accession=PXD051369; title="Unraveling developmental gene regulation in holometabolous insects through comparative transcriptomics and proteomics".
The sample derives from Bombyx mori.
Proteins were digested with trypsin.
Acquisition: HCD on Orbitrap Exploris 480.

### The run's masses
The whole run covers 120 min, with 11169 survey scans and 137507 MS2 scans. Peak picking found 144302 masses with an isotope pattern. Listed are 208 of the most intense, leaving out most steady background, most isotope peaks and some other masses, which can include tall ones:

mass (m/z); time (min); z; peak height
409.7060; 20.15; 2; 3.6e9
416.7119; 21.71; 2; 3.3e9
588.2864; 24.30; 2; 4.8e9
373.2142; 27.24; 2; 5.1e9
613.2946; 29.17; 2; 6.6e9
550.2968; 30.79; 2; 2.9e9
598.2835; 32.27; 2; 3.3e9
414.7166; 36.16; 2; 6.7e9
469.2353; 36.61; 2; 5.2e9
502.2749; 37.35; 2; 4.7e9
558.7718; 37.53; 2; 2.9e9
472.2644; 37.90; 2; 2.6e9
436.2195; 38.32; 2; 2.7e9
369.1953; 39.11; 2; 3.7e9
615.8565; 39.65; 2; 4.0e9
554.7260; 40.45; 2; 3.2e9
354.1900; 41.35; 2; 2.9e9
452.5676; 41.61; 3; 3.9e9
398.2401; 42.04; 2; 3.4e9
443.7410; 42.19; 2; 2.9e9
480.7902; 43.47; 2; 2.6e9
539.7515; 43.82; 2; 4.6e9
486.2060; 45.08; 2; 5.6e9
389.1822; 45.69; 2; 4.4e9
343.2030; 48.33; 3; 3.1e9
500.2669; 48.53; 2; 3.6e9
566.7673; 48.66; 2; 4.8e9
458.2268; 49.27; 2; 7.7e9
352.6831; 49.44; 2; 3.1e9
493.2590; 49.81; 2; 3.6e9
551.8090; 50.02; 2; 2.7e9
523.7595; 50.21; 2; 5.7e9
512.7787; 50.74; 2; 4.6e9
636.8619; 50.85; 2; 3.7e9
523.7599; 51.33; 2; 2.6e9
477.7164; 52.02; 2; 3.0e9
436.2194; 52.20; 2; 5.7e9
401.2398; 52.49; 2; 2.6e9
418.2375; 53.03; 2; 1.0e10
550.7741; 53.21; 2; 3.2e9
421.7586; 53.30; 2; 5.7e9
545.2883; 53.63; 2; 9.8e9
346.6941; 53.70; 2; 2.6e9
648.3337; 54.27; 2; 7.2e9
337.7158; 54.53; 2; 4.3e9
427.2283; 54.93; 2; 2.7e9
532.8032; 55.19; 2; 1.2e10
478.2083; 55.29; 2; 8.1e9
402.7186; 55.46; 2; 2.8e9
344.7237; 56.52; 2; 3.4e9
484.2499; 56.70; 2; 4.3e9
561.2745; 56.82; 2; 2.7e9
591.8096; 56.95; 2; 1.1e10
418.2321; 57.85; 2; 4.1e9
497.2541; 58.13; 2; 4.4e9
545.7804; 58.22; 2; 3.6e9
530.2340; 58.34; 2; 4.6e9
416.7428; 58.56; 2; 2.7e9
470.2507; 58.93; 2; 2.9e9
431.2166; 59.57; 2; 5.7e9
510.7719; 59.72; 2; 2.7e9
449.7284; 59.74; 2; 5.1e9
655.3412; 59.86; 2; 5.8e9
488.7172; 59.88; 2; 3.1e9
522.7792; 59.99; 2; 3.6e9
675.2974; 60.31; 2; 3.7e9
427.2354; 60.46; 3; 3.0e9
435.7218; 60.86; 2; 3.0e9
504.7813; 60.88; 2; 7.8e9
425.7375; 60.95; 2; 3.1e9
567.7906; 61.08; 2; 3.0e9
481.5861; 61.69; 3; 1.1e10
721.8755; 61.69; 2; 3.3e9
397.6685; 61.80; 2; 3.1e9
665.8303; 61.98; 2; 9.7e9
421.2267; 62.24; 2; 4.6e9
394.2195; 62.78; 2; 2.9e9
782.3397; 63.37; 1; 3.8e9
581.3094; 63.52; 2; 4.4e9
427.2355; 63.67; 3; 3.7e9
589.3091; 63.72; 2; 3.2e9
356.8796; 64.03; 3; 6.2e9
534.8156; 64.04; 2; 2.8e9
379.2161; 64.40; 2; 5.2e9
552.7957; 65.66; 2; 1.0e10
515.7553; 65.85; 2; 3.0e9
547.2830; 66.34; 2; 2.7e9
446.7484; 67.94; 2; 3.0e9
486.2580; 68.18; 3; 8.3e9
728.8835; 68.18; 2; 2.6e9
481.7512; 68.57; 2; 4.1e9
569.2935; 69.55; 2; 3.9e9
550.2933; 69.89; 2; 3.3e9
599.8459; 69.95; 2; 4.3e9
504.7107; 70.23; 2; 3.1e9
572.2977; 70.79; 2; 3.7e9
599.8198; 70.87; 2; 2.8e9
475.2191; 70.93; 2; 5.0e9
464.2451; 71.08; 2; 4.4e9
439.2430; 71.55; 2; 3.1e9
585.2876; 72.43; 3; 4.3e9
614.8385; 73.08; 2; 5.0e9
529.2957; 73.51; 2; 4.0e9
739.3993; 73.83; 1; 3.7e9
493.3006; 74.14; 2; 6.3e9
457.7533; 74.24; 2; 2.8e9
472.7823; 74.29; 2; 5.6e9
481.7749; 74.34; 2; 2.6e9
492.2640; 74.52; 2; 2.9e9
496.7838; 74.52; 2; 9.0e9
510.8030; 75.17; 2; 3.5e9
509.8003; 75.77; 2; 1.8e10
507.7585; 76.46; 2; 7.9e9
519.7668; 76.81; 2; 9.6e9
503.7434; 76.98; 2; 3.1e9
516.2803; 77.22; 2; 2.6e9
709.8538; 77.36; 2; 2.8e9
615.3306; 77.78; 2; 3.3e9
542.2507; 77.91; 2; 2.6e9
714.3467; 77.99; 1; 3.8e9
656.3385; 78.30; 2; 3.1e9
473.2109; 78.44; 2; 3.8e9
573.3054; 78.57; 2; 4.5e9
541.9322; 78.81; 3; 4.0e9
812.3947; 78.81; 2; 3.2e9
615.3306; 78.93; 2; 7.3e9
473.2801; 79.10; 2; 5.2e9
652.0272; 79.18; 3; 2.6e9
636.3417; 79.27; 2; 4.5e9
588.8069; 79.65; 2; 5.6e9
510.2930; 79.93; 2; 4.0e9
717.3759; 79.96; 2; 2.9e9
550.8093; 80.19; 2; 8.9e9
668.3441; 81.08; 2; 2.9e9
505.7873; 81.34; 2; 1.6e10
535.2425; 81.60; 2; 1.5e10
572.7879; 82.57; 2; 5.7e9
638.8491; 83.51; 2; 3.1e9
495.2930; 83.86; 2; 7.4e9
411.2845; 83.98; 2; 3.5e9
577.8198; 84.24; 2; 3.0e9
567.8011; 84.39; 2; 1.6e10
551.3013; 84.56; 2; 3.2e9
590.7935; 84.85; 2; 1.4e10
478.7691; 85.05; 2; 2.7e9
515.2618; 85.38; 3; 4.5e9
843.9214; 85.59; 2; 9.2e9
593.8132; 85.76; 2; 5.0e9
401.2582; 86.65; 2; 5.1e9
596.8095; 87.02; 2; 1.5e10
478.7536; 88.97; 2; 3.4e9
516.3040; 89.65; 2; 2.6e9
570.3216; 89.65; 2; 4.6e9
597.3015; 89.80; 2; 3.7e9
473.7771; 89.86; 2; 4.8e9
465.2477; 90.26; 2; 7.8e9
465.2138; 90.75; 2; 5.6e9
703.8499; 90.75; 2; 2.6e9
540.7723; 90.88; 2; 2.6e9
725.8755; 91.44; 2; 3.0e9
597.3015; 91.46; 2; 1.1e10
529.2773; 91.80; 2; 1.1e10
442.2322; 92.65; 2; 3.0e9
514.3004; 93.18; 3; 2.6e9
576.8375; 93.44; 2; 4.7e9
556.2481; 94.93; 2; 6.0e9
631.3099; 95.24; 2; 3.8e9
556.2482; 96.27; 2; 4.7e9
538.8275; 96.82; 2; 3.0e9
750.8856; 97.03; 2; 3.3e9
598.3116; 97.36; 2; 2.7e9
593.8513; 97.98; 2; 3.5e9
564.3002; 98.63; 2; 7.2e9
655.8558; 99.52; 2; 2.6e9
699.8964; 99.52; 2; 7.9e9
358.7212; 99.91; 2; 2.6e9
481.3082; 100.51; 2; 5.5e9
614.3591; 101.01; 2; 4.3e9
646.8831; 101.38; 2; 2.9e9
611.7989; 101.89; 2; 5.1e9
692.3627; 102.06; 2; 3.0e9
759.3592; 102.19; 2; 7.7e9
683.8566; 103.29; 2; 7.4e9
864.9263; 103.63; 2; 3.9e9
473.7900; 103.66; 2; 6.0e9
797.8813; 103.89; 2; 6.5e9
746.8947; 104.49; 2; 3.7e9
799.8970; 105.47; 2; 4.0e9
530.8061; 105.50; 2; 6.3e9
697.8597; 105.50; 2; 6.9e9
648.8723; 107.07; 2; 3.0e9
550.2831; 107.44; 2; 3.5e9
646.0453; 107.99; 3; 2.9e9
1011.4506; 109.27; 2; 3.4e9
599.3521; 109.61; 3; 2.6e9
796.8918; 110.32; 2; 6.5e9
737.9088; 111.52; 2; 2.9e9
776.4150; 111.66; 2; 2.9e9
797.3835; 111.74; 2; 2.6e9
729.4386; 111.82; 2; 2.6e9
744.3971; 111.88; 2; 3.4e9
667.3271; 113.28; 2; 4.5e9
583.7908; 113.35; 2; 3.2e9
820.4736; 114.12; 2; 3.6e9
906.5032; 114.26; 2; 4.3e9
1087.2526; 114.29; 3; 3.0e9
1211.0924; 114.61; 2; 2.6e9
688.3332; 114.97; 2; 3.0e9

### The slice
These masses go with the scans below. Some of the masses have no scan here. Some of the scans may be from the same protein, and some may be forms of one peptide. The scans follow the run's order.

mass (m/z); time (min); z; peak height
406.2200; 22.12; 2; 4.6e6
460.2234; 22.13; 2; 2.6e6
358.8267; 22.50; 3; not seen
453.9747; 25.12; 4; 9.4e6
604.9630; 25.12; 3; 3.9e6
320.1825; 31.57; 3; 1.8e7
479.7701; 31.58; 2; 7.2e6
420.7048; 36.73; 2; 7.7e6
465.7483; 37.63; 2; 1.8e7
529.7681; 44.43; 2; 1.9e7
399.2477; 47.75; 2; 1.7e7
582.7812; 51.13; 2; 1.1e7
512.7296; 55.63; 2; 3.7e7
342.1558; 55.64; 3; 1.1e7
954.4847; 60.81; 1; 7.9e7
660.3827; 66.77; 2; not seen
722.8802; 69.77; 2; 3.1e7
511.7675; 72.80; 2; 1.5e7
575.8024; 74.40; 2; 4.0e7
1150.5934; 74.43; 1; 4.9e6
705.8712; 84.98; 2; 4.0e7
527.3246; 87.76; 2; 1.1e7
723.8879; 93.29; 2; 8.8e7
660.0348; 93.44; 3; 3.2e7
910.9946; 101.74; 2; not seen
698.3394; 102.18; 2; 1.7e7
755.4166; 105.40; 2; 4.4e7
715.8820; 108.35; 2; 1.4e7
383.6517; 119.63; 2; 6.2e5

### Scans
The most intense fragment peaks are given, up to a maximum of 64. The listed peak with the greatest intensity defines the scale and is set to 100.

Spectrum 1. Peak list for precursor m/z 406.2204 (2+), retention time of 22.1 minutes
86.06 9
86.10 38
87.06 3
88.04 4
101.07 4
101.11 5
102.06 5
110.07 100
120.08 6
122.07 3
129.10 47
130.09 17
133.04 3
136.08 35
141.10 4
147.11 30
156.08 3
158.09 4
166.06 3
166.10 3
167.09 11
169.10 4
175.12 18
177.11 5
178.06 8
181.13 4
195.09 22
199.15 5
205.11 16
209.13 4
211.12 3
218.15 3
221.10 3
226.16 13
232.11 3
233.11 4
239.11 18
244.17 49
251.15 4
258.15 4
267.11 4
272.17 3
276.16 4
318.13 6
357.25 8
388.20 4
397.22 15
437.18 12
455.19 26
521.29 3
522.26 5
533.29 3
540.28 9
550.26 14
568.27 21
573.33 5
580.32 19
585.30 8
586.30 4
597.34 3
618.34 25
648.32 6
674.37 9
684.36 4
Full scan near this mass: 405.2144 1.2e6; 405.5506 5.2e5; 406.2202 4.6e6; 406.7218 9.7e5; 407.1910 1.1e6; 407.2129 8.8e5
Possible identities:
1. HTTDLPK: 0.99
Protein: alpha-glucosidase (A0A8R2AJN7)
Fragment annotation: 86.10 immonium L/I | 88.04 immonium D | 101.11 immonium K | 110.07 immonium H | 129.10 y1-H2O+ | 130.09 y1-NH3+ | 147.11 y1+ | 211.12 a2+ | 221.10 b2-H2O+ | 226.16 y2-H2O+ | 239.11 b2+ | 244.17 y2+ | 318.13 TTD internal | 357.25 y3+ | 397.22 precursor-H2O++ | 437.18 b4-H2O+ | 455.19 b4+ | 540.28 a5+ | 550.26 b5-H2O+ | 568.27 b5+ | 573.33 y5+ | 674.37 y6+

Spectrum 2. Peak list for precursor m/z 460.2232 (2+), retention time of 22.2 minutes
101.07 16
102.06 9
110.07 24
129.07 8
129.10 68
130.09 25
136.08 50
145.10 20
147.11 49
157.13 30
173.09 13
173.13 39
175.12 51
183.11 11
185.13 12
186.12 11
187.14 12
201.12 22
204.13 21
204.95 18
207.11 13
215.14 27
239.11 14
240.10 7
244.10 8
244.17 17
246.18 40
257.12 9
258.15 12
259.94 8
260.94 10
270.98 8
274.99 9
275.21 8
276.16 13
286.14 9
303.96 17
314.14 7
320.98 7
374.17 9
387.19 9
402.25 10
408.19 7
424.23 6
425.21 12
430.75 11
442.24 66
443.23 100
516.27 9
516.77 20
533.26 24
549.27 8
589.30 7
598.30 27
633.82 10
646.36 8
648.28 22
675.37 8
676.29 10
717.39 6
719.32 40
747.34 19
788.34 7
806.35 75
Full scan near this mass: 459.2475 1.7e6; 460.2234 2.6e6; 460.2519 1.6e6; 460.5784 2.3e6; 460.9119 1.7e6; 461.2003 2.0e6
Possible identities:
1. ISADGAEEK: 0.99
Protein: alpha-glucosidase (A0A8R2AJN7)
Fragment annotation: 102.06 immonium E | 129.10 y1-H2O+ | 130.09 y1-NH3+ | 147.11 y1+ | 173.13 a2+ | 183.11 b2-H2O+ | 201.12 b2+ | 244.17 a3+ | 258.15 y2-H2O+ | 276.16 y2+ | 387.19 b4+ | 533.26 y5+ | 648.28 y6+ | 719.32 y7+ | 788.34 y8-H2O+ | 806.35 y8+

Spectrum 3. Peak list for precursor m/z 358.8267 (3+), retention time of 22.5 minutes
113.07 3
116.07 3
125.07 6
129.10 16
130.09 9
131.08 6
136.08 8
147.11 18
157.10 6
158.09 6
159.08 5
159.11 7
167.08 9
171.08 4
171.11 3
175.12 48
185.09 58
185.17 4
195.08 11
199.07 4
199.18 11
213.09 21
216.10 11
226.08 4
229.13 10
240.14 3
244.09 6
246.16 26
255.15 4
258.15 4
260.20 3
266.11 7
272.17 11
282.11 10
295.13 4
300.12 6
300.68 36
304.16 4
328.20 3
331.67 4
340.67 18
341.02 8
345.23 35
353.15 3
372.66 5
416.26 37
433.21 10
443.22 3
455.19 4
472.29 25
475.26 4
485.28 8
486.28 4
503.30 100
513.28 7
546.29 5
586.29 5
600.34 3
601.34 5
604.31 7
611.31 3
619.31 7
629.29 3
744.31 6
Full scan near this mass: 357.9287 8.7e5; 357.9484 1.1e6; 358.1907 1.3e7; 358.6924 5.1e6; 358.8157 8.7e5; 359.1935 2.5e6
Possible identities:
1. GSSVDADHMR: 0.90
Protein: alpha-glucosidase (A0A8R2AJN7)
Fragment annotation: 158.09 y1-NH3+ | 175.12 y1+ | 353.15 precursor-NH3+++ | 372.66 y6++ | 443.22 y3+ | 629.29 y5+ | 744.31 y6+

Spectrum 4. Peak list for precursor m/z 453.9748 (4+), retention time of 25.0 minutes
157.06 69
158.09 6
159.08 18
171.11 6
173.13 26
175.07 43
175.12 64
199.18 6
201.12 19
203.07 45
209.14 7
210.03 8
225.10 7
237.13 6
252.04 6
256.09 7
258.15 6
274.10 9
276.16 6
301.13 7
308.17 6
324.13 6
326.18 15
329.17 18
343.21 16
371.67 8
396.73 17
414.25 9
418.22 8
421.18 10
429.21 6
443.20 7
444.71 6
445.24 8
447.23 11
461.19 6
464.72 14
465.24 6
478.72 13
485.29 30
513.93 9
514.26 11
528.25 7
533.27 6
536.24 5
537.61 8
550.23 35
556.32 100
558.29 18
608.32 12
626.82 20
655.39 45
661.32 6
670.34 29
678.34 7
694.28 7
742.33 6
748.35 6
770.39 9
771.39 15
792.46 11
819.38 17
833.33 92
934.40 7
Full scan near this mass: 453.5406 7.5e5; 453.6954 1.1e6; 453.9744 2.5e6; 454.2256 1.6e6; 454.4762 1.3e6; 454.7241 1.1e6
Possible identities:
1. SDASLSHGEHHVAAAPAR: 0.99
Protein: alpha-glucosidase (A0A8R2AJN7)
Fragment annotation: 158.09 y1-NH3+ | 159.08 AS internal | 171.11 VA internal | 173.13 SL-CO internal | 175.07 a2+ | 175.12 y1+ | 201.12 SL internal | 203.07 b2+ | 209.14 HV-CO internal | 225.10 SH internal | 237.13 HV internal | 256.09 b3-H2O+ | 274.10 b3+ | 308.17 HVA internal | 324.13 HGE internal | 326.18 y3-NH3+ | 343.21 y3+ | 396.73 y8++ | 414.25 y4+ | 418.22 y12+++ | 447.23 y13+++ | 461.19 HGEH internal | 485.29 y5+ | 513.93 y15+++ | 514.26 y15+++ M+1 | 537.61 y16+++ | 556.32 y6+ | 558.29 y11++ | 626.82 y12++ | 655.39 y7+ | 670.34 y13++ | 770.39 y15++ | 792.46 y8+

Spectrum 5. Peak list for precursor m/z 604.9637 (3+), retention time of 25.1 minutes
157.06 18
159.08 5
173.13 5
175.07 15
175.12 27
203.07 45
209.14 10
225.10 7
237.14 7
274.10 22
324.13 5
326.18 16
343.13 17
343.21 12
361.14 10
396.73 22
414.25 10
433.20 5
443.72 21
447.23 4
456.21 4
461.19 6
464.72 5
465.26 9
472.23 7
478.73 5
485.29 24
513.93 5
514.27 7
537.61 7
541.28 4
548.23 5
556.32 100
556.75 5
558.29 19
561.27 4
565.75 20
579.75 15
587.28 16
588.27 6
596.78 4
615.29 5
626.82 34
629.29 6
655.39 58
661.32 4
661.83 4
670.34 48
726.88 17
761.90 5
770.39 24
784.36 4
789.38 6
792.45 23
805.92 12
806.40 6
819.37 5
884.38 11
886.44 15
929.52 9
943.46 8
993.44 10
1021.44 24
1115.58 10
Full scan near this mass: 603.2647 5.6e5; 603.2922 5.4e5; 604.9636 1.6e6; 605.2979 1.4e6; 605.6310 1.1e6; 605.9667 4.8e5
The same neutral mass as scan 4, in a different charge state and at about the same time. Recurring here: scan 4's y8+, y8++, y11++, y12++, y13++, y15++, y15+++ and y16+++.
Possible identities:
1. SDASLSHGEHHVAAAPAR: 0.99
Protein: alpha-glucosidase (A0A8R2AJN7)
Fragment annotation: 159.08 AS internal | 175.07 a2+ | 175.12 y1+ | 203.07 b2+ | 209.14 HV-CO internal | 225.10 SH internal | 237.14 HV internal | 274.10 b3+ | 324.13 HGE internal | 326.18 y3-NH3+ | 343.13 b4-H2O+ | 343.21 y3+ | 361.14 b4+ | 396.73 y8++ | 414.25 y4+ | 456.21 b5-H2O+ | 461.19 HGEH internal | 465.26 y9++ | 485.29 y5+ | 513.93 y15+++ | 514.27 y15+++ M+1 | 537.61 y16+++ | 556.32 y6+ | 558.29 y11++ | 579.75 b11++ | 626.82 y12++ | 629.29 b12++ | 655.39 y7+ | 670.34 y13++ | 726.88 y14++ | 770.39 y15++ | 792.45 y8+ | 805.92 y16++ | 884.38 b9+ | 929.52 y9+ | 993.44 a10+ | 1021.44 b10+ | 1115.58 y11+

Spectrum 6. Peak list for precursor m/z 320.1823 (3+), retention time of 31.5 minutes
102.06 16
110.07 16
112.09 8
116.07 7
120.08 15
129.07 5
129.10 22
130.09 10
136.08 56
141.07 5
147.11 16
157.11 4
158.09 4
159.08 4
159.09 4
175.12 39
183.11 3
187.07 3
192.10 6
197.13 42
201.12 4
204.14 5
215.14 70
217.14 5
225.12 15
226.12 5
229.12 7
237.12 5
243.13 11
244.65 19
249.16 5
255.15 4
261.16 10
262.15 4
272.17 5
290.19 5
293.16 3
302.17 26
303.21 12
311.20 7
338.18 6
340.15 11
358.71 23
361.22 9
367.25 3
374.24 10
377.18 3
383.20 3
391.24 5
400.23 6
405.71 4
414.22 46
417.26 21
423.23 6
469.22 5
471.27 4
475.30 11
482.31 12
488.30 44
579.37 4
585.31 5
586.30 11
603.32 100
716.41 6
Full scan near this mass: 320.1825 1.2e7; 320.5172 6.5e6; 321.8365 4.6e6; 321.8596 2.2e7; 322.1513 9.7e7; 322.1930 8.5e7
Possible identities:
1. IELDANKR: 0.99
Protein: alpha-glucosidase (A0A8R2AJN7)
Fragment annotation: 102.06 immonium E | 112.09 immonium R-NH3 | 157.11 y1-H2O+ | 158.09 y1-NH3+ | 159.08 DA-CO internal | 175.12 y1+ | 187.07 DA internal | 201.12 LD-CO internal | 215.14 a2+ | 225.12 b2-H2O+ | 229.12 LD internal | 243.13 b2+ | 244.65 y4++ | 293.16 y5-H2O++ | 302.17 y5++ | 303.21 y2+ | 358.71 y6++ | 400.23 y3-NH3+ | 414.22 y7-H2O++ | 417.26 y3+ | 423.23 y7++ | 471.27 y4-NH3+ | 488.30 y4+ | 585.31 y5-H2O+ | 586.30 y5-NH3+ | 603.32 y5+ | 716.41 y6+

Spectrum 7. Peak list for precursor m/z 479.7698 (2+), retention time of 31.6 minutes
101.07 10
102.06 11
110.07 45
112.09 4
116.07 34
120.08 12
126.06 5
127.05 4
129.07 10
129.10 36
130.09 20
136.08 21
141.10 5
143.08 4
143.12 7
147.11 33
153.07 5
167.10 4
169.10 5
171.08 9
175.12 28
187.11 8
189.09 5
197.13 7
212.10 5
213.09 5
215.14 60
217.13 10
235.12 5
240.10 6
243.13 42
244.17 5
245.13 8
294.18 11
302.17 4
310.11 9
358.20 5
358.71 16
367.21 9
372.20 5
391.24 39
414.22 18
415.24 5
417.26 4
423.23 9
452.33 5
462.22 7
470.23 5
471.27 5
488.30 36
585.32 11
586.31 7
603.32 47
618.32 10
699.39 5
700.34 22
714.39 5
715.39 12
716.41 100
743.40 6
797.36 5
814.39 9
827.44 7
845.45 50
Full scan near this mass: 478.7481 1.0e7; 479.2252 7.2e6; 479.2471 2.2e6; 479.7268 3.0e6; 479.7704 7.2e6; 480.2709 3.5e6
Same neutral mass as scan 6, at another charge and at about the same time. The peaks in common include that scan's y1+, y3+, y4+, y5+, y5++, y6+, y6++ and y7++.
Possible identities:
1. IELDANKR: 0.99
Protein: alpha-glucosidase (A0A8R2AJN7)
Fragment annotation: 102.06 immonium E | 112.09 immonium R-NH3 | 175.12 y1+ | 215.14 a2+ | 243.13 b2+ | 302.17 y5++ | 358.71 y6++ | 414.22 y7-H2O++ | 417.26 y3+ | 423.23 y7++ | 471.27 y4-NH3+ | 488.30 y4+ | 585.32 y5-H2O+ | 603.32 y5+ | 699.39 y6-NH3+ | 716.41 y6+ | 827.44 y7-H2O+ | 845.45 y7+

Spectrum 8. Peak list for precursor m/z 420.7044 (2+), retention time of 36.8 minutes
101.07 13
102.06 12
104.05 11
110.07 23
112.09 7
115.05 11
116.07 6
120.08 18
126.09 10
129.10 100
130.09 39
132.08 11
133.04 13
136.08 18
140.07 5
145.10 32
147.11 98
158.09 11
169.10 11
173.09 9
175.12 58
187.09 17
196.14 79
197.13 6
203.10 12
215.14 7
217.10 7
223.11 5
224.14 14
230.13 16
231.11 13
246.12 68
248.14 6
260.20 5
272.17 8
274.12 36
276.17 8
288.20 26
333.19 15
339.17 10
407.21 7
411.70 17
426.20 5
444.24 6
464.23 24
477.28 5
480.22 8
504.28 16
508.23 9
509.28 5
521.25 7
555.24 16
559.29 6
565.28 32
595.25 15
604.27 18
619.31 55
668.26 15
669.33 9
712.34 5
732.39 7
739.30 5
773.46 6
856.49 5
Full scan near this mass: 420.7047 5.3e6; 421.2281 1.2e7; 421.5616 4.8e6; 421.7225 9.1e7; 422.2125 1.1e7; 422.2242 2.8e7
Possible identities:
1. QFTGMTR: 0.95
Protein: alpha-glucosidase (A0A8R2AJN7)
Fragment annotation: 101.07 a1+ | 104.05 immonium M | 112.09 immonium R-NH3 | 120.08 immonium F | 158.09 y1-NH3+ | 175.12 y1+ | 248.14 a2+ | 276.17 y2+ | 407.21 y3+ | 411.70 precursor-H2O++ | 464.23 y4+ | 565.28 y5+ | 712.34 y6+

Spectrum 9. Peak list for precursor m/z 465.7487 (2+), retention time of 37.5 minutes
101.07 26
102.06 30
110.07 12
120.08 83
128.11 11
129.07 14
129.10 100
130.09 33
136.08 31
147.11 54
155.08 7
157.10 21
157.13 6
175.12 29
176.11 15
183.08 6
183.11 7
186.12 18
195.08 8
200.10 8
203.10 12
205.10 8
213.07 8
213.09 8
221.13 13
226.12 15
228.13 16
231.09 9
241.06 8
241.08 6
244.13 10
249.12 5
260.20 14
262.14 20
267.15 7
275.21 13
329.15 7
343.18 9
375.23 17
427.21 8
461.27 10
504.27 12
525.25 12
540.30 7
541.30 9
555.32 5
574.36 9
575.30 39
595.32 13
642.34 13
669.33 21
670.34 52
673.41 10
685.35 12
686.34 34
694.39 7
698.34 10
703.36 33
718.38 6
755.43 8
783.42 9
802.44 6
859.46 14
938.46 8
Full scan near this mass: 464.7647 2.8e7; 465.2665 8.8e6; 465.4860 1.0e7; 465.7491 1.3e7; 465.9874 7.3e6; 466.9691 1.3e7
Possible identities:
1. AGVQAELDK: 0.99
Protein: Major facilitator superfamily (MFS) profile domain-containing protein (A0A8R2MAI1)
Fragment annotation: 101.07 a2+ | 102.06 immonium E | 129.07 b2+ | 129.10 y1-H2O+ | 130.09 y1-NH3+ | 147.11 y1+ | 228.13 b3+ | 244.13 y2-H2O+ | 262.14 y2+ | 329.15 QAE internal | 343.18 y6-H2O++ | 375.23 y3+ | 504.27 y4+ | 575.30 y5+ | 685.35 y6-H2O+ | 686.34 y6-NH3+ | 703.36 y6+ | 802.44 y7+ | 859.46 y8+

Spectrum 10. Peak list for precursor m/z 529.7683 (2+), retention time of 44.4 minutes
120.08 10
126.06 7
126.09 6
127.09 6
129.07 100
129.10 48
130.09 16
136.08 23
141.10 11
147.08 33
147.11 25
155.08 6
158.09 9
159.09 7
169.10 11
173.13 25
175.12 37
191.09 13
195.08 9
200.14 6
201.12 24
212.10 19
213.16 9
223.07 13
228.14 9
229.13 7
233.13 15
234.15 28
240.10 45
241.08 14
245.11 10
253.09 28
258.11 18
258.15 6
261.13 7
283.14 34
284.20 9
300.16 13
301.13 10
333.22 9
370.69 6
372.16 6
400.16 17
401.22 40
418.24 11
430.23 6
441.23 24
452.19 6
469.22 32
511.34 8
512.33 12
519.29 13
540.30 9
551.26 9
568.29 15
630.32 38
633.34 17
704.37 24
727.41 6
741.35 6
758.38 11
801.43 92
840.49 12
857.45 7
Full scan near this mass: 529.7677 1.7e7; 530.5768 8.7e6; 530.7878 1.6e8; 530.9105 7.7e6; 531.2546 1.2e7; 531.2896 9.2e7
Possible identities:
1. EQPANWVSK: 0.99
Protein: alpha-glucosidase (A0A8R2AJN7)
Fragment annotation: 129.10 y1-H2O+ | 130.09 y1-NH3+ | 147.11 y1+ | 159.09 immonium W | 234.15 y2+ | 240.10 b2-H2O+ | 241.08 b2-NH3+ | 258.11 b2+ | 283.14 PAN internal | 333.22 y3+ | 372.16 ANW internal | 401.22 y7++ | 469.22 PANW internal | 519.29 y4+ | 568.29 PANWV internal | 633.34 y5+ | 704.37 y6+ | 801.43 y7+

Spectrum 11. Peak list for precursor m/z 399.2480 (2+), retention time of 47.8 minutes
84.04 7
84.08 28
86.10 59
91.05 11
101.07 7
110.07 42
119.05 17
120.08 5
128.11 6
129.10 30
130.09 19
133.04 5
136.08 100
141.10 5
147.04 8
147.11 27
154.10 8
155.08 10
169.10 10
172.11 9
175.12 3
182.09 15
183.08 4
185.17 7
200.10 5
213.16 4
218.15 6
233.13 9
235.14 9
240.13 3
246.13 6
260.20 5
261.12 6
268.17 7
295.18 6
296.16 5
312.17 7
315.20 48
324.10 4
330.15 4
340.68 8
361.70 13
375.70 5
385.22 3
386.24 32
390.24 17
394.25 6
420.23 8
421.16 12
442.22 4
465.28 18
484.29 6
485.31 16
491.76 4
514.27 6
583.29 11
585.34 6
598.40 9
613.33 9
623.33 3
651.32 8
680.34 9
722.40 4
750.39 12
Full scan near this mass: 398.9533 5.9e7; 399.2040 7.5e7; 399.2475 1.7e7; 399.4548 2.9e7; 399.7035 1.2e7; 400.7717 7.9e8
Possible identities: no confident match

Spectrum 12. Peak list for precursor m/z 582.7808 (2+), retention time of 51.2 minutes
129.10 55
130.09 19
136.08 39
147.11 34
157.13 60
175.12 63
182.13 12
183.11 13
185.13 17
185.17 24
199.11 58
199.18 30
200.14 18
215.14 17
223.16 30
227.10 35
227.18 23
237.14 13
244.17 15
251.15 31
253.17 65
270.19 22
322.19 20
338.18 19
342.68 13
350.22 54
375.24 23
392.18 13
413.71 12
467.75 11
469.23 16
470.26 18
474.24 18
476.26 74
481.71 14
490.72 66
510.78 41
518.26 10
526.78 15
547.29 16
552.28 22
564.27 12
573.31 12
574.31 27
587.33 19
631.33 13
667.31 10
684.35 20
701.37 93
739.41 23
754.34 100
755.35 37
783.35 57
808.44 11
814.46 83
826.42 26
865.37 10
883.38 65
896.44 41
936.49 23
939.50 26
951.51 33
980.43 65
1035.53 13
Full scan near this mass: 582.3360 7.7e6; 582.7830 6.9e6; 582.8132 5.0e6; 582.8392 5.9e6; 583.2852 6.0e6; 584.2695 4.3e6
Possible identities:
1. AIPESDTEFR: 0.99
Protein: alpha-glucosidase (A0A8R2AJN7)
Fragment annotation: 157.13 a2+ | 175.12 y1+ | 185.13 b2+ | 322.19 y2+ | 481.71 y8-H2O++ | 490.72 y8++ | 552.28 y4+ | 667.31 y5+ | 754.34 y6+ | 865.37 y7-H2O+ | 883.38 y7+ | 980.43 y8+

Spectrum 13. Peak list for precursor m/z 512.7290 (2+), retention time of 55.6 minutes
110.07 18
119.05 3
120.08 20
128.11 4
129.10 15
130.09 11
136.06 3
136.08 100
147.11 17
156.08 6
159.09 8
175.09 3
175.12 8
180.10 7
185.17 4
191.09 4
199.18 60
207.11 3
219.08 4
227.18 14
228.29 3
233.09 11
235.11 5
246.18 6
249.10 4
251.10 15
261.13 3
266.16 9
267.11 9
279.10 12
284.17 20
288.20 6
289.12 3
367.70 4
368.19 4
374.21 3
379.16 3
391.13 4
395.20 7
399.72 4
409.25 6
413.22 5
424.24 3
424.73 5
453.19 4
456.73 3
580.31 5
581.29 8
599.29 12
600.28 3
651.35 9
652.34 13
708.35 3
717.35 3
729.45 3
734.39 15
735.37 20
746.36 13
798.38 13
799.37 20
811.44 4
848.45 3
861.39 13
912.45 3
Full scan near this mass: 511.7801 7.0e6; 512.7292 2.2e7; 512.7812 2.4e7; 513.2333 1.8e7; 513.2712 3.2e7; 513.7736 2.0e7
Possible identities:
1. YDFWEHK: 0.99
Protein: alpha-glucosidase (A0A8R2AJN7)
Fragment annotation: 110.07 immonium H | 120.08 immonium F | 129.10 y1-H2O+ | 130.09 y1-NH3+ | 136.08 immonium Y | 147.11 y1+ | 159.09 immonium W | 249.10 EH-H2O internal | 251.10 a2+ | 266.16 y2-H2O+ | 267.11 EH internal | 279.10 b2+ | 284.17 y2+ | 395.20 y3-H2O+ | 413.22 y3+ | 453.19 WEH internal | 599.29 y4+ | 746.36 y5+ | 861.39 y6+
Likely also present: LIM(ox)AGNYVK [z=2] - 227.18 b2+ | 246.18 y2+ | 374.21 b3+ | 409.25 y3+ | 580.31 y5+ | 651.35 y6+ | 798.38 y7+

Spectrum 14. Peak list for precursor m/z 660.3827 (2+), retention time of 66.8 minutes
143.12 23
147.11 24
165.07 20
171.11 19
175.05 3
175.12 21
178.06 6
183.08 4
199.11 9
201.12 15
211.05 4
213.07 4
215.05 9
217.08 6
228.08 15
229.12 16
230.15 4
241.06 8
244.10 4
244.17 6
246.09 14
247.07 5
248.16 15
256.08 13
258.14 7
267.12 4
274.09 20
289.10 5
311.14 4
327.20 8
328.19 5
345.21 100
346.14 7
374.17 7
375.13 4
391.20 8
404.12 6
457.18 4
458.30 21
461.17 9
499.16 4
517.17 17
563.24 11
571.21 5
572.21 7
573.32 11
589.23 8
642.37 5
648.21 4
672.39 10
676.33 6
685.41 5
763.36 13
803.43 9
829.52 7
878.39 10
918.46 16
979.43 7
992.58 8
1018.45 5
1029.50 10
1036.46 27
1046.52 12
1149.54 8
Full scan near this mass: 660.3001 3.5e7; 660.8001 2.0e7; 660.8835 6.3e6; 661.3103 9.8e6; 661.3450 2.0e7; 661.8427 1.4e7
Possible identities:
1. DLVYGSITVKPK: 0.60
Protein: Carboxylic ester hydrolase (A0A8R2G9M4), if the peptide is right
Fragment annotation: 147.11 y1+ | 201.12 a2+ | 229.12 b2+ | 244.17 y2+ | 328.19 b3+ | 829.52 y8+ | 992.58 y9+

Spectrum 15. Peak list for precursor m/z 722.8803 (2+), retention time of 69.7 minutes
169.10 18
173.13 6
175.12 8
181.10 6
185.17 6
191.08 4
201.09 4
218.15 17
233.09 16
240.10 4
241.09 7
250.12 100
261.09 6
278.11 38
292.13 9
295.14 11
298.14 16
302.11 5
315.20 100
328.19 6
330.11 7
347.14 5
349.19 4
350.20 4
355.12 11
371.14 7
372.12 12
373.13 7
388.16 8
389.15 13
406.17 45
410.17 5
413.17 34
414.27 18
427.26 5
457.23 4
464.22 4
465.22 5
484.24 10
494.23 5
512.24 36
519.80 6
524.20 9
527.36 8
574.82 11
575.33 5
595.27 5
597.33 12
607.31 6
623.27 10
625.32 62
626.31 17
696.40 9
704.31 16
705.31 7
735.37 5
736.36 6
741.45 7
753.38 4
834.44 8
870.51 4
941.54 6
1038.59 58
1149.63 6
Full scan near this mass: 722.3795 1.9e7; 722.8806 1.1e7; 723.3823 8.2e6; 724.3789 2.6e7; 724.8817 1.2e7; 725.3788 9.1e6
Possible identities:
1. NYQPAEDVLVPAK selected as M+1: 0.99
Protein: alpha-glucosidase (A0A8R2AJN7)
Fragment annotation: 169.10 PA internal | 201.09 AE internal | 218.15 y2+ | 250.12 a2+ | 261.09 b2-NH3+ | 278.11 b2+ | 292.13 YQ internal | 298.14 PAE internal | 315.20 y3+ | 328.19 DVL internal | 388.16 b3-H2O+ | 389.15 b3-NH3+ | 406.17 b3+ | 413.17 PAED internal | 414.27 y4+ | 427.26 DVLV internal | 457.23 EDVL internal | 512.24 PAEDV internal | 519.80 y10++ | 527.36 y5+ | 574.82 y11-H2O++ | 625.32 PAEDVL internal | 741.45 y7+ | 941.54 y9+ | 1038.59 y10+ | 1149.63 y11-NH3+

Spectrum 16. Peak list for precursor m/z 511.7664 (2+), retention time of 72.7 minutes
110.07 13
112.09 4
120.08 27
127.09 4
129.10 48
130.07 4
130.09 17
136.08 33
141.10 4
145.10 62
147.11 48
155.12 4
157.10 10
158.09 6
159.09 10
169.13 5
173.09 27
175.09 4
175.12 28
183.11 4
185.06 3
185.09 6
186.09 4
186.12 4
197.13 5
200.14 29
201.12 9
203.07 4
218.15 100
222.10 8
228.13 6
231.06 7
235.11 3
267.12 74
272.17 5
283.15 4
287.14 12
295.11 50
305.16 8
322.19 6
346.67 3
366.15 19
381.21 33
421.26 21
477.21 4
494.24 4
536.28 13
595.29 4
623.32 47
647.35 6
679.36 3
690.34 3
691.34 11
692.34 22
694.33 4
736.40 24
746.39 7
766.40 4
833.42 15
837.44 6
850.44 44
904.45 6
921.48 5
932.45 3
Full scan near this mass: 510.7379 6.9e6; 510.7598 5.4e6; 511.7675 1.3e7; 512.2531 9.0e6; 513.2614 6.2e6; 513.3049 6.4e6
Possible identities:
1. TANLSDVFR: 0.99
Protein: Major facilitator superfamily (MFS) profile domain-containing protein (A0A8R2MAI1)
Fragment annotation: 112.09 immonium R-NH3 | 120.08 immonium F | 145.10 a2+ | 158.09 y1-NH3+ | 173.09 b2+ | 175.12 y1+ | 287.14 b3+ | 305.16 y2-NH3+ | 322.19 y2+ | 421.26 y3+ | 536.28 y4+ | 623.32 y5+ | 736.40 y6+ | 833.42 y7-NH3+ | 850.44 y7+ | 904.45 y8-NH3+ | 921.48 y8+

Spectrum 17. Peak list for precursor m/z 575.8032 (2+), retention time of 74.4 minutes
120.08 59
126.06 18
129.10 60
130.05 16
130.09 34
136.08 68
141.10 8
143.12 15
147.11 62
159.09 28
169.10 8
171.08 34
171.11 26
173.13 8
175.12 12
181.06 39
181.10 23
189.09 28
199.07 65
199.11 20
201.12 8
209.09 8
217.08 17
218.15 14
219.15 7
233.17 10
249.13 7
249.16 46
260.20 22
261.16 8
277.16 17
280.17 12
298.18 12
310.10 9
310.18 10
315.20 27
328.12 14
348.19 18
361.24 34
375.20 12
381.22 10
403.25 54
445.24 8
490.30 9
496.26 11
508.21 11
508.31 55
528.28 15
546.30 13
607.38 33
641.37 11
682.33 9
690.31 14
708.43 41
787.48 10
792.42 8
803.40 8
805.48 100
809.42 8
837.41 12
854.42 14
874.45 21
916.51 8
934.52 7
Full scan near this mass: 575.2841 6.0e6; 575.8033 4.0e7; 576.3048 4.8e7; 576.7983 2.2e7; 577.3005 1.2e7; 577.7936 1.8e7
Possible identities:
1. ESEPTVFTLK: 0.99
Protein: alpha-glucosidase (A0A8R2AJN7)
Fragment annotation: 120.08 immonium F | 129.10 y1-H2O+ | 130.09 y1-NH3+ | 147.11 y1+ | 171.11 PT-CO internal | 173.13 TV-CO internal | 181.10 PT-H2O internal | 189.09 a2+ | 199.07 b2-H2O+ | 199.11 PT internal | 201.12 TV internal | 217.08 b2+ | 260.20 y2+ | 280.17 PTV-H2O internal | 298.18 PTV internal | 328.12 b3-H2O+ | 348.19 TVF internal | 361.24 y3+ | 403.25 y7++ | 445.24 PTVF internal | 490.30 y4-H2O+ | 508.31 y4+ | 546.30 PTVFT internal | 607.38 y5+ | 708.43 y6+ | 787.48 y7-H2O+ | 805.48 y7+ | 916.51 y8-H2O+

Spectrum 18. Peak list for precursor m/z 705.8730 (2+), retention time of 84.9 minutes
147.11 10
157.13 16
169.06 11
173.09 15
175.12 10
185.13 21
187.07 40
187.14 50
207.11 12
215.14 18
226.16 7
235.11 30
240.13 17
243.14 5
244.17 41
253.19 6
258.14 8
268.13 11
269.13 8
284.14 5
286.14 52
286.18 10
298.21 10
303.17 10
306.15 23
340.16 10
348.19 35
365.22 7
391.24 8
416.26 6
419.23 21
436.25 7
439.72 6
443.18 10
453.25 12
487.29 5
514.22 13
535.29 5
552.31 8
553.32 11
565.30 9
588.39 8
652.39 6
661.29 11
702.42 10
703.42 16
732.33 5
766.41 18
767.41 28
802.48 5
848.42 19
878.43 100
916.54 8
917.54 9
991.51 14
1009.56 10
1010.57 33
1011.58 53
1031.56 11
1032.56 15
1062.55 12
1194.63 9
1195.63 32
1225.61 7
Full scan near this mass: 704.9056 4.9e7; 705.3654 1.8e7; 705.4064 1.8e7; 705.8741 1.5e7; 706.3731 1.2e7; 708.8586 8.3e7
Possible identities:
1. LAYALPSEEAFAK selected as M+1: 0.99
Protein: Carboxylic ester hydrolase (A0A8R2G9M4)
Fragment annotation: 147.11 y1+ | 157.13 a2+ | 185.13 b2+ | 306.15 AYA internal | 348.19 b3+ | 365.22 y3+ | 391.24 a4+ | 419.23 b4+ | 436.25 y4+ | 439.72 y8++ | 443.18 PSEE internal | 514.22 PSEEA internal | 565.30 y5+ | 661.29 PSEEAF internal | 878.43 y8+ | 991.51 y9+ | 1062.55 y10+ | 1225.61 y11+

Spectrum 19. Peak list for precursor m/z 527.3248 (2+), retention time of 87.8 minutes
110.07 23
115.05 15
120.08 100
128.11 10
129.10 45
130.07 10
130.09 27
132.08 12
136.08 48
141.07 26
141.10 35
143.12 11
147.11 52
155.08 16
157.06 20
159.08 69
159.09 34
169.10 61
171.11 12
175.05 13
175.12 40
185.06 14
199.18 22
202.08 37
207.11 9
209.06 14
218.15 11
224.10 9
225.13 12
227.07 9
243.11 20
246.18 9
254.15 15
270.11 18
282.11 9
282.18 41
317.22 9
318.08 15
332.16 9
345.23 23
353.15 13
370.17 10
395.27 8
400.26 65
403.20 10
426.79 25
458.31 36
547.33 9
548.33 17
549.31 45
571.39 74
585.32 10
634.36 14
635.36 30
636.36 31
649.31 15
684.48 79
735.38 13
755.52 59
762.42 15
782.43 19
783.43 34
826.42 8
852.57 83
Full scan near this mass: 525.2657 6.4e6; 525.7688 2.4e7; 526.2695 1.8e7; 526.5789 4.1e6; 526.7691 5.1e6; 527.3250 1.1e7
Possible identities:
1. SNPAIILGLR: 0.99
Protein: Carboxylic ester hydrolase (A0A8R2G9M4)
Fragment annotation: 175.12 y1+ | 185.06 b2-NH3+ | 202.08 b2+ | 282.11 b3-NH3+ | 282.18 PAI internal | 345.23 y3+ | 353.15 b4-NH3+ | 370.17 b4+ | 395.27 PAII internal | 426.79 y8++ | 458.31 y4+ | 571.39 y5+ | 684.48 y6+ | 755.52 y7+ | 852.57 y8+

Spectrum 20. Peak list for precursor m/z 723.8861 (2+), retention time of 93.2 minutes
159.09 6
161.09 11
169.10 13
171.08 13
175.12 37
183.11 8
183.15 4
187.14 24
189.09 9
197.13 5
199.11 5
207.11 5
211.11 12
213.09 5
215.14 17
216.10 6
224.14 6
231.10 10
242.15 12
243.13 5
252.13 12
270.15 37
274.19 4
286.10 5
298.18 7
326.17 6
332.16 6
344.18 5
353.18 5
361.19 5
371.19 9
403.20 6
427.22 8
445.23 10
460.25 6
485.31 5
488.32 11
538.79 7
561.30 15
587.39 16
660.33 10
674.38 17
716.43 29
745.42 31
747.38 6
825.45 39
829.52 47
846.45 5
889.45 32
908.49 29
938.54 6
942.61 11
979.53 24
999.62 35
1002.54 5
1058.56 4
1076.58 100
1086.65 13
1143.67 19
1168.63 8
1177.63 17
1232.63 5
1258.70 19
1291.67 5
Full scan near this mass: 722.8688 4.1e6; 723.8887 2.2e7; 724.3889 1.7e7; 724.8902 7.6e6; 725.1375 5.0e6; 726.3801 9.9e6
Possible identities:
1. TLTELPLEDIM(ox)R: 0.90
Protein: Carboxylic ester hydrolase (A0A8R2G9M4)
Fragment annotation: 175.12 y1+ | 187.14 a2+ | 197.13 b2-H2O+ | 215.14 b2+ | 298.18 b3-H2O+ | 427.22 b4-H2O+ | 445.23 b4+ | 825.45 y7-CH4SO+ | 889.45 y7+ | 938.54 y8-CH4SO+ | 1168.63 y10-CH4SO+ | 1232.63 y10+

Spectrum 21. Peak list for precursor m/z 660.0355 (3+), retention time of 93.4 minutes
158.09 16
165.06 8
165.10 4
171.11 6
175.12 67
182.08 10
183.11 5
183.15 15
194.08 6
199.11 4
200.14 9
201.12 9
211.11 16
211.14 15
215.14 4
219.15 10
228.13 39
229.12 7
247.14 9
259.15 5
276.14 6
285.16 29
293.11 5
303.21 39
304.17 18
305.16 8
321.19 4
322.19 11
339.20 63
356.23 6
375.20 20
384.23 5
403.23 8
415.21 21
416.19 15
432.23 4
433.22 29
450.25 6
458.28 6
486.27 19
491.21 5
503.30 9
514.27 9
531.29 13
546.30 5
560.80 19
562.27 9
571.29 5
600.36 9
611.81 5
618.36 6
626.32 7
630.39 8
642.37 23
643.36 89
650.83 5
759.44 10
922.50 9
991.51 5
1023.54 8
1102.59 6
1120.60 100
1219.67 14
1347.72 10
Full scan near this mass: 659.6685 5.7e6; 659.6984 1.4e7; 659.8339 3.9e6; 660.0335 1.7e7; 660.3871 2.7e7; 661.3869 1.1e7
Possible identities:
1. VQGVFVQVPTYEVLDKR selected as M+1: 0.99
Protein: alpha-glucosidase (A0A8R2AJN7)
Fragment annotation: 158.09 y1-NH3+ | 171.11 PT-CO internal | 175.12 y1+ | 199.11 PT internal | 200.14 a2+ | 211.11 b2-NH3+ | 219.15 VF-CO internal | 228.13 b2+ | 247.14 VF internal | 285.16 b3+ | 293.11 YE internal | 303.21 y2+ | 304.17 GVF internal | 356.23 a4+ | 384.23 b4+ | 403.23 GVFV internal | 432.23 QGVF internal | 491.21 PTYE internal | 503.30 a5+ | 514.27 b5-NH3+ | 531.29 b5+ | 560.80 y9++ | 630.39 y5+ | 759.44 y6+ | 922.50 y7+ | 1023.54 y8+ | 1102.59 y9-H2O+ | 1120.60 y9+ | 1219.67 y10+ | 1347.72 y11+

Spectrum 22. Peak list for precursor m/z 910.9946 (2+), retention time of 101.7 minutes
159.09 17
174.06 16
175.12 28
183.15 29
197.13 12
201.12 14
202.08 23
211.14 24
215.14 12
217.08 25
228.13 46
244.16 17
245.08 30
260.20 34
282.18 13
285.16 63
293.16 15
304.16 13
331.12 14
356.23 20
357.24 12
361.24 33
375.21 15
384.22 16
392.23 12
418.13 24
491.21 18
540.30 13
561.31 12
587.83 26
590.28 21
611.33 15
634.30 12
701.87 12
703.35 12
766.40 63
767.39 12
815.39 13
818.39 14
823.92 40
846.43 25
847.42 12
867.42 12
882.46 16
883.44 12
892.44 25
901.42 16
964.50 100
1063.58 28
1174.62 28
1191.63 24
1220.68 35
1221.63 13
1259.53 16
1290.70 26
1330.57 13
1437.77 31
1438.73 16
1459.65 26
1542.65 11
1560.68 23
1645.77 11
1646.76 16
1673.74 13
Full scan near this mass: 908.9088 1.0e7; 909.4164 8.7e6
Possible identities:
1. VQGVFVQVPTYEVLDK: 0.98
Protein: alpha-glucosidase (A0A8R2AJN7)
Fragment annotation: 228.13 b2+ | 285.16 b3+ | 356.23 a4+ | 384.22 b4+ | 491.21 PTYE internal | 766.40 y6+ | 964.50 y8+ | 1063.58 y9+ | 1174.62 y10-NH3+ | 1191.63 y10+ | 1290.70 y11+ | 1437.77 y12+

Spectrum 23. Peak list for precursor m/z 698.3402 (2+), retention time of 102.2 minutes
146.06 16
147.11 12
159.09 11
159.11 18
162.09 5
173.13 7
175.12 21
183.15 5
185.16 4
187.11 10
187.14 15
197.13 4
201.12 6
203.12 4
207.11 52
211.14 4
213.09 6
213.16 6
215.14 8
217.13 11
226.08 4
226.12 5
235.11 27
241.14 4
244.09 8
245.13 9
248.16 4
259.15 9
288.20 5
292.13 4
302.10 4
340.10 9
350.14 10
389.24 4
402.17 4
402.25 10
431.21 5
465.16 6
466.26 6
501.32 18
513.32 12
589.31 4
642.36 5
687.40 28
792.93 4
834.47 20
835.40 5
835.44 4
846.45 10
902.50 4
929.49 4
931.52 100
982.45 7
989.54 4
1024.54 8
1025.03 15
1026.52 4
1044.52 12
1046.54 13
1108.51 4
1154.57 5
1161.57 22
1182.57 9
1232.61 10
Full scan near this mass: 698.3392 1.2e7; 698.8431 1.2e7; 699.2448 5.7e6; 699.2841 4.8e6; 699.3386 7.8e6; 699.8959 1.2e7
Possible identities:
1. YADDPFWVNLR: 0.99
Protein: alpha-glucosidase (A0A8R2AJN7)
Fragment annotation: 159.09 immonium W | 175.12 y1+ | 207.11 a2+ | 213.09 DP internal | 217.13 PF-CO internal | 235.11 b2+ | 245.13 PF internal | 288.20 y2+ | 350.14 b3+ | 402.25 y3+ | 465.16 b4+ | 466.26 y7++ | 501.32 y4+ | 687.40 y5+ | 834.47 y6+ | 931.52 y7+ | 1046.54 y8+ | 1161.57 y9+ | 1232.61 y10+

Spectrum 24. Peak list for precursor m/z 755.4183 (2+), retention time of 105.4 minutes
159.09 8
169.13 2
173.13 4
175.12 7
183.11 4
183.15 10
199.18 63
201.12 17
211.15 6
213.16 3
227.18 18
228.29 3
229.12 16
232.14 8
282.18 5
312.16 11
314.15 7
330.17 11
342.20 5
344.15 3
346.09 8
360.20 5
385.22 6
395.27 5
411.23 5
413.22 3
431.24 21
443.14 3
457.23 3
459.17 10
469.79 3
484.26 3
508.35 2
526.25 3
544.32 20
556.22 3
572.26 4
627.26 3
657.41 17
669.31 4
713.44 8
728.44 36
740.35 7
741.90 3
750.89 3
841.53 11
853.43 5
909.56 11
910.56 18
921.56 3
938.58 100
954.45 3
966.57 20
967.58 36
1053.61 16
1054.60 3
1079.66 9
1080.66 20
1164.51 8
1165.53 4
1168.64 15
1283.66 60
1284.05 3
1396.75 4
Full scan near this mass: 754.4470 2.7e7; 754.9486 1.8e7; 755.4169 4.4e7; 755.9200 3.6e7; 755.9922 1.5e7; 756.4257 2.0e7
Possible identities:
1. IIDDDPIALIAQGR: 0.99
Protein: Carboxylic ester hydrolase (A0A8R2G9M4)
Fragment annotation: 175.12 y1+ | 183.15 PI-CO internal | 199.18 a2+ | 201.12 ID-CO internal | 211.15 PI internal | 227.18 b2+ | 229.12 ID internal | 232.14 y2+ | 282.18 PIA internal | 342.20 b3+ | 344.15 IDD internal | 346.09 DDD internal | 360.20 y3+ | 395.27 PIAL internal | 413.22 y4-H2O+ | 431.24 y4+ | 443.14 DDDP internal | 457.23 b4+ | 459.17 IDDD internal | 469.79 y9++ | 508.35 PIALI internal | 544.32 y5+ | 572.26 b5+ | 657.41 y6+ | 669.31 b6+ | 728.44 y7+ | 841.53 y8+ | 853.43 b8+ | 921.56 y9-NH3+ | 938.58 y9+ | 1053.61 y10+ | 1168.64 y11+ | 1283.66 y12+ | 1396.75 y13+

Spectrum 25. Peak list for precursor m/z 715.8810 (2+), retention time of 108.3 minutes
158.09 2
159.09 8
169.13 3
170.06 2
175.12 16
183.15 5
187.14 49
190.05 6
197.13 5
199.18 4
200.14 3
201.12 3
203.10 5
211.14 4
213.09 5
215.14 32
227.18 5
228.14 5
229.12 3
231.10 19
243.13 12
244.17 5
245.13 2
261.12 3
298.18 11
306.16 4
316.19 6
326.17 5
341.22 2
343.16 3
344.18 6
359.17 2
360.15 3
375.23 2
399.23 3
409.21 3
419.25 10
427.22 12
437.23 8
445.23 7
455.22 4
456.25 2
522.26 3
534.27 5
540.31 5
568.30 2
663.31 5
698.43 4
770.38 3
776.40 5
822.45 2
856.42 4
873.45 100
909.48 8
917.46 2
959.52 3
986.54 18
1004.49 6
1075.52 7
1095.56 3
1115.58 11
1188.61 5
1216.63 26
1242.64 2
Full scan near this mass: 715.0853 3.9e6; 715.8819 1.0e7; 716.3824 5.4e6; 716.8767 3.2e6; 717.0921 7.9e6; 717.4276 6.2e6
Relative to scan 20, this peptide measures about 16.01 Da lighter. The peaks in common include that scan's b2+, b4+ and y1+. Moved by the same mass: that scan's y7+ to 873.45, y10+ to 1216.63.
Possible identities:
1. TLTELPLEDIMR: 0.99
Protein: Carboxylic ester hydrolase (A0A8R2G9M4)
Fragment annotation: 158.09 y1-NH3+ | 175.12 y1+ | 183.15 LP-CO internal | 187.14 a2+ | 197.13 b2-H2O+ | 201.12 DI-CO internal | 203.10 TE-CO internal | 211.14 LP internal | 213.09 TE-H2O internal | 215.14 b2+ | 229.12 DI internal | 231.10 TE internal | 243.13 EL internal | 298.18 b3-H2O+ | 306.16 y2+ | 316.19 b3+ | 326.17 LTE-H2O internal | 344.18 LTE internal | 419.25 y3+ | 427.22 b4-H2O+ | 437.23 y7++ | 445.23 b4+ | 455.22 PLED internal | 534.27 y4+ | 540.31 b5-H2O+ | 663.31 y5+ | 776.40 y6+ | 856.42 y7-NH3+ | 873.45 y7+ | 986.54 y8+ | 1115.58 y9+ | 1216.63 y10+

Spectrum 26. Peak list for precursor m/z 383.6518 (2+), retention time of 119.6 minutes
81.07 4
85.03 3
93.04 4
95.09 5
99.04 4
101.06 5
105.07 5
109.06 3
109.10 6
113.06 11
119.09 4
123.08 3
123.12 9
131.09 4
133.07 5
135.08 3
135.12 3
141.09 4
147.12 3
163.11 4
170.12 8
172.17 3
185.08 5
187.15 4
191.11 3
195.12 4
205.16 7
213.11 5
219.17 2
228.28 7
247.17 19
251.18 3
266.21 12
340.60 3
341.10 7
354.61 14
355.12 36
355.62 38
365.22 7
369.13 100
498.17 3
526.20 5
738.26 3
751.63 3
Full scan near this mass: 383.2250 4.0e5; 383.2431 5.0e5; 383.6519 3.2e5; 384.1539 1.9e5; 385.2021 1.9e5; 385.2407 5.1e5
Possible identities: none found

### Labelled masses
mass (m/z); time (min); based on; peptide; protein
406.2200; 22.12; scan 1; HTTDLPK; alpha-glucosidase (A0A8R2AJN7)
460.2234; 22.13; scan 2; ISADGAEEK; alpha-glucosidase (A0A8R2AJN7)
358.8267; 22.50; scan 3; GSSVDADHMR; alpha-glucosidase (A0A8R2AJN7)
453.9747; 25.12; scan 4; SDASLSHGEHHVAAAPAR; alpha-glucosidase (A0A8R2AJN7)
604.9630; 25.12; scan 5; SDASLSHGEHHVAAAPAR; alpha-glucosidase (A0A8R2AJN7)
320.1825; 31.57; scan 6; IELDANKR; alpha-glucosidase (A0A8R2AJN7)
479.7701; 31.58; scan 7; IELDANKR; alpha-glucosidase (A0A8R2AJN7)
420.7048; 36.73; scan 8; QFTGMTR; alpha-glucosidase (A0A8R2AJN7)
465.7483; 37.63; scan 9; AGVQAELDK; Major facilitator superfamily (MFS) profile domain-containing protein (A0A8R2MAI1)
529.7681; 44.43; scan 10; EQPANWVSK; alpha-glucosidase (A0A8R2AJN7)
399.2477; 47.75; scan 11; not assigned; -
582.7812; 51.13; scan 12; AIPESDTEFR; alpha-glucosidase (A0A8R2AJN7)
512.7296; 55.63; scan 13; YDFWEHK; alpha-glucosidase (A0A8R2AJN7)
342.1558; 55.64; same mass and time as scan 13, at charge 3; YDFWEHK; alpha-glucosidase (A0A8R2AJN7)
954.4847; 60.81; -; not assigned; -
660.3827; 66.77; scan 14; DLVYGSITVKPK (uncertain); Carboxylic ester hydrolase (A0A8R2G9M4), if the peptide is right
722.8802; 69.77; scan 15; NYQPAEDVLVPAK selected as M+1; alpha-glucosidase (A0A8R2AJN7)
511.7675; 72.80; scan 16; TANLSDVFR; Major facilitator superfamily (MFS) profile domain-containing protein (A0A8R2MAI1)
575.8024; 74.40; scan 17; ESEPTVFTLK; alpha-glucosidase (A0A8R2AJN7)
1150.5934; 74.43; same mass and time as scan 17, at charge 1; ESEPTVFTLK; alpha-glucosidase (A0A8R2AJN7)
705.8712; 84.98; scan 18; LAYALPSEEAFAK selected as M+1; Carboxylic ester hydrolase (A0A8R2G9M4)
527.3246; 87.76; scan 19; SNPAIILGLR; Carboxylic ester hydrolase (A0A8R2G9M4)
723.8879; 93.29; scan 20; TLTELPLEDIM(ox)R; Carboxylic ester hydrolase (A0A8R2G9M4)
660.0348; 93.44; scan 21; VQGVFVQVPTYEVLDKR selected as M+1; alpha-glucosidase (A0A8R2AJN7)
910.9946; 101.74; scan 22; VQGVFVQVPTYEVLDK; alpha-glucosidase (A0A8R2AJN7)
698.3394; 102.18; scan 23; YADDPFWVNLR; alpha-glucosidase (A0A8R2AJN7)
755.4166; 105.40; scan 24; IIDDDPIALIAQGR; Carboxylic ester hydrolase (A0A8R2G9M4)
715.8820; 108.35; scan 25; TLTELPLEDIMR; Carboxylic ester hydrolase (A0A8R2G9M4)
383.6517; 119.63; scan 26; not assigned; -

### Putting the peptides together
- Scans 1, 2, 3, 4, 5, 6, 7, 8, 10, 12, 13, 15, 17, 21, 22 and 23: 14 peptides of alpha-glucosidase (A0A8R2AJN7). These scans cover residues 27-36, 49-57, 90-104, 110-120, 188-204, 259-267, 342-365, 380-389, 484-501 and 564-576 of its 595 residues.
- Scans 9 and 16: 2 peptides of Major facilitator superfamily (MFS) profile domain-containing protein (A0A8R2MAI1). These scans cover residues 239-247 and 259-267 of its 502 residues.
- Scans 18, 19, 20, 24 and 25: 4 peptides of Carboxylic ester hydrolase (A0A8R2G9M4). These scans cover residues 289-300, 328-341 and 374-396 of its 582 residues. Scan 14 may belong here too.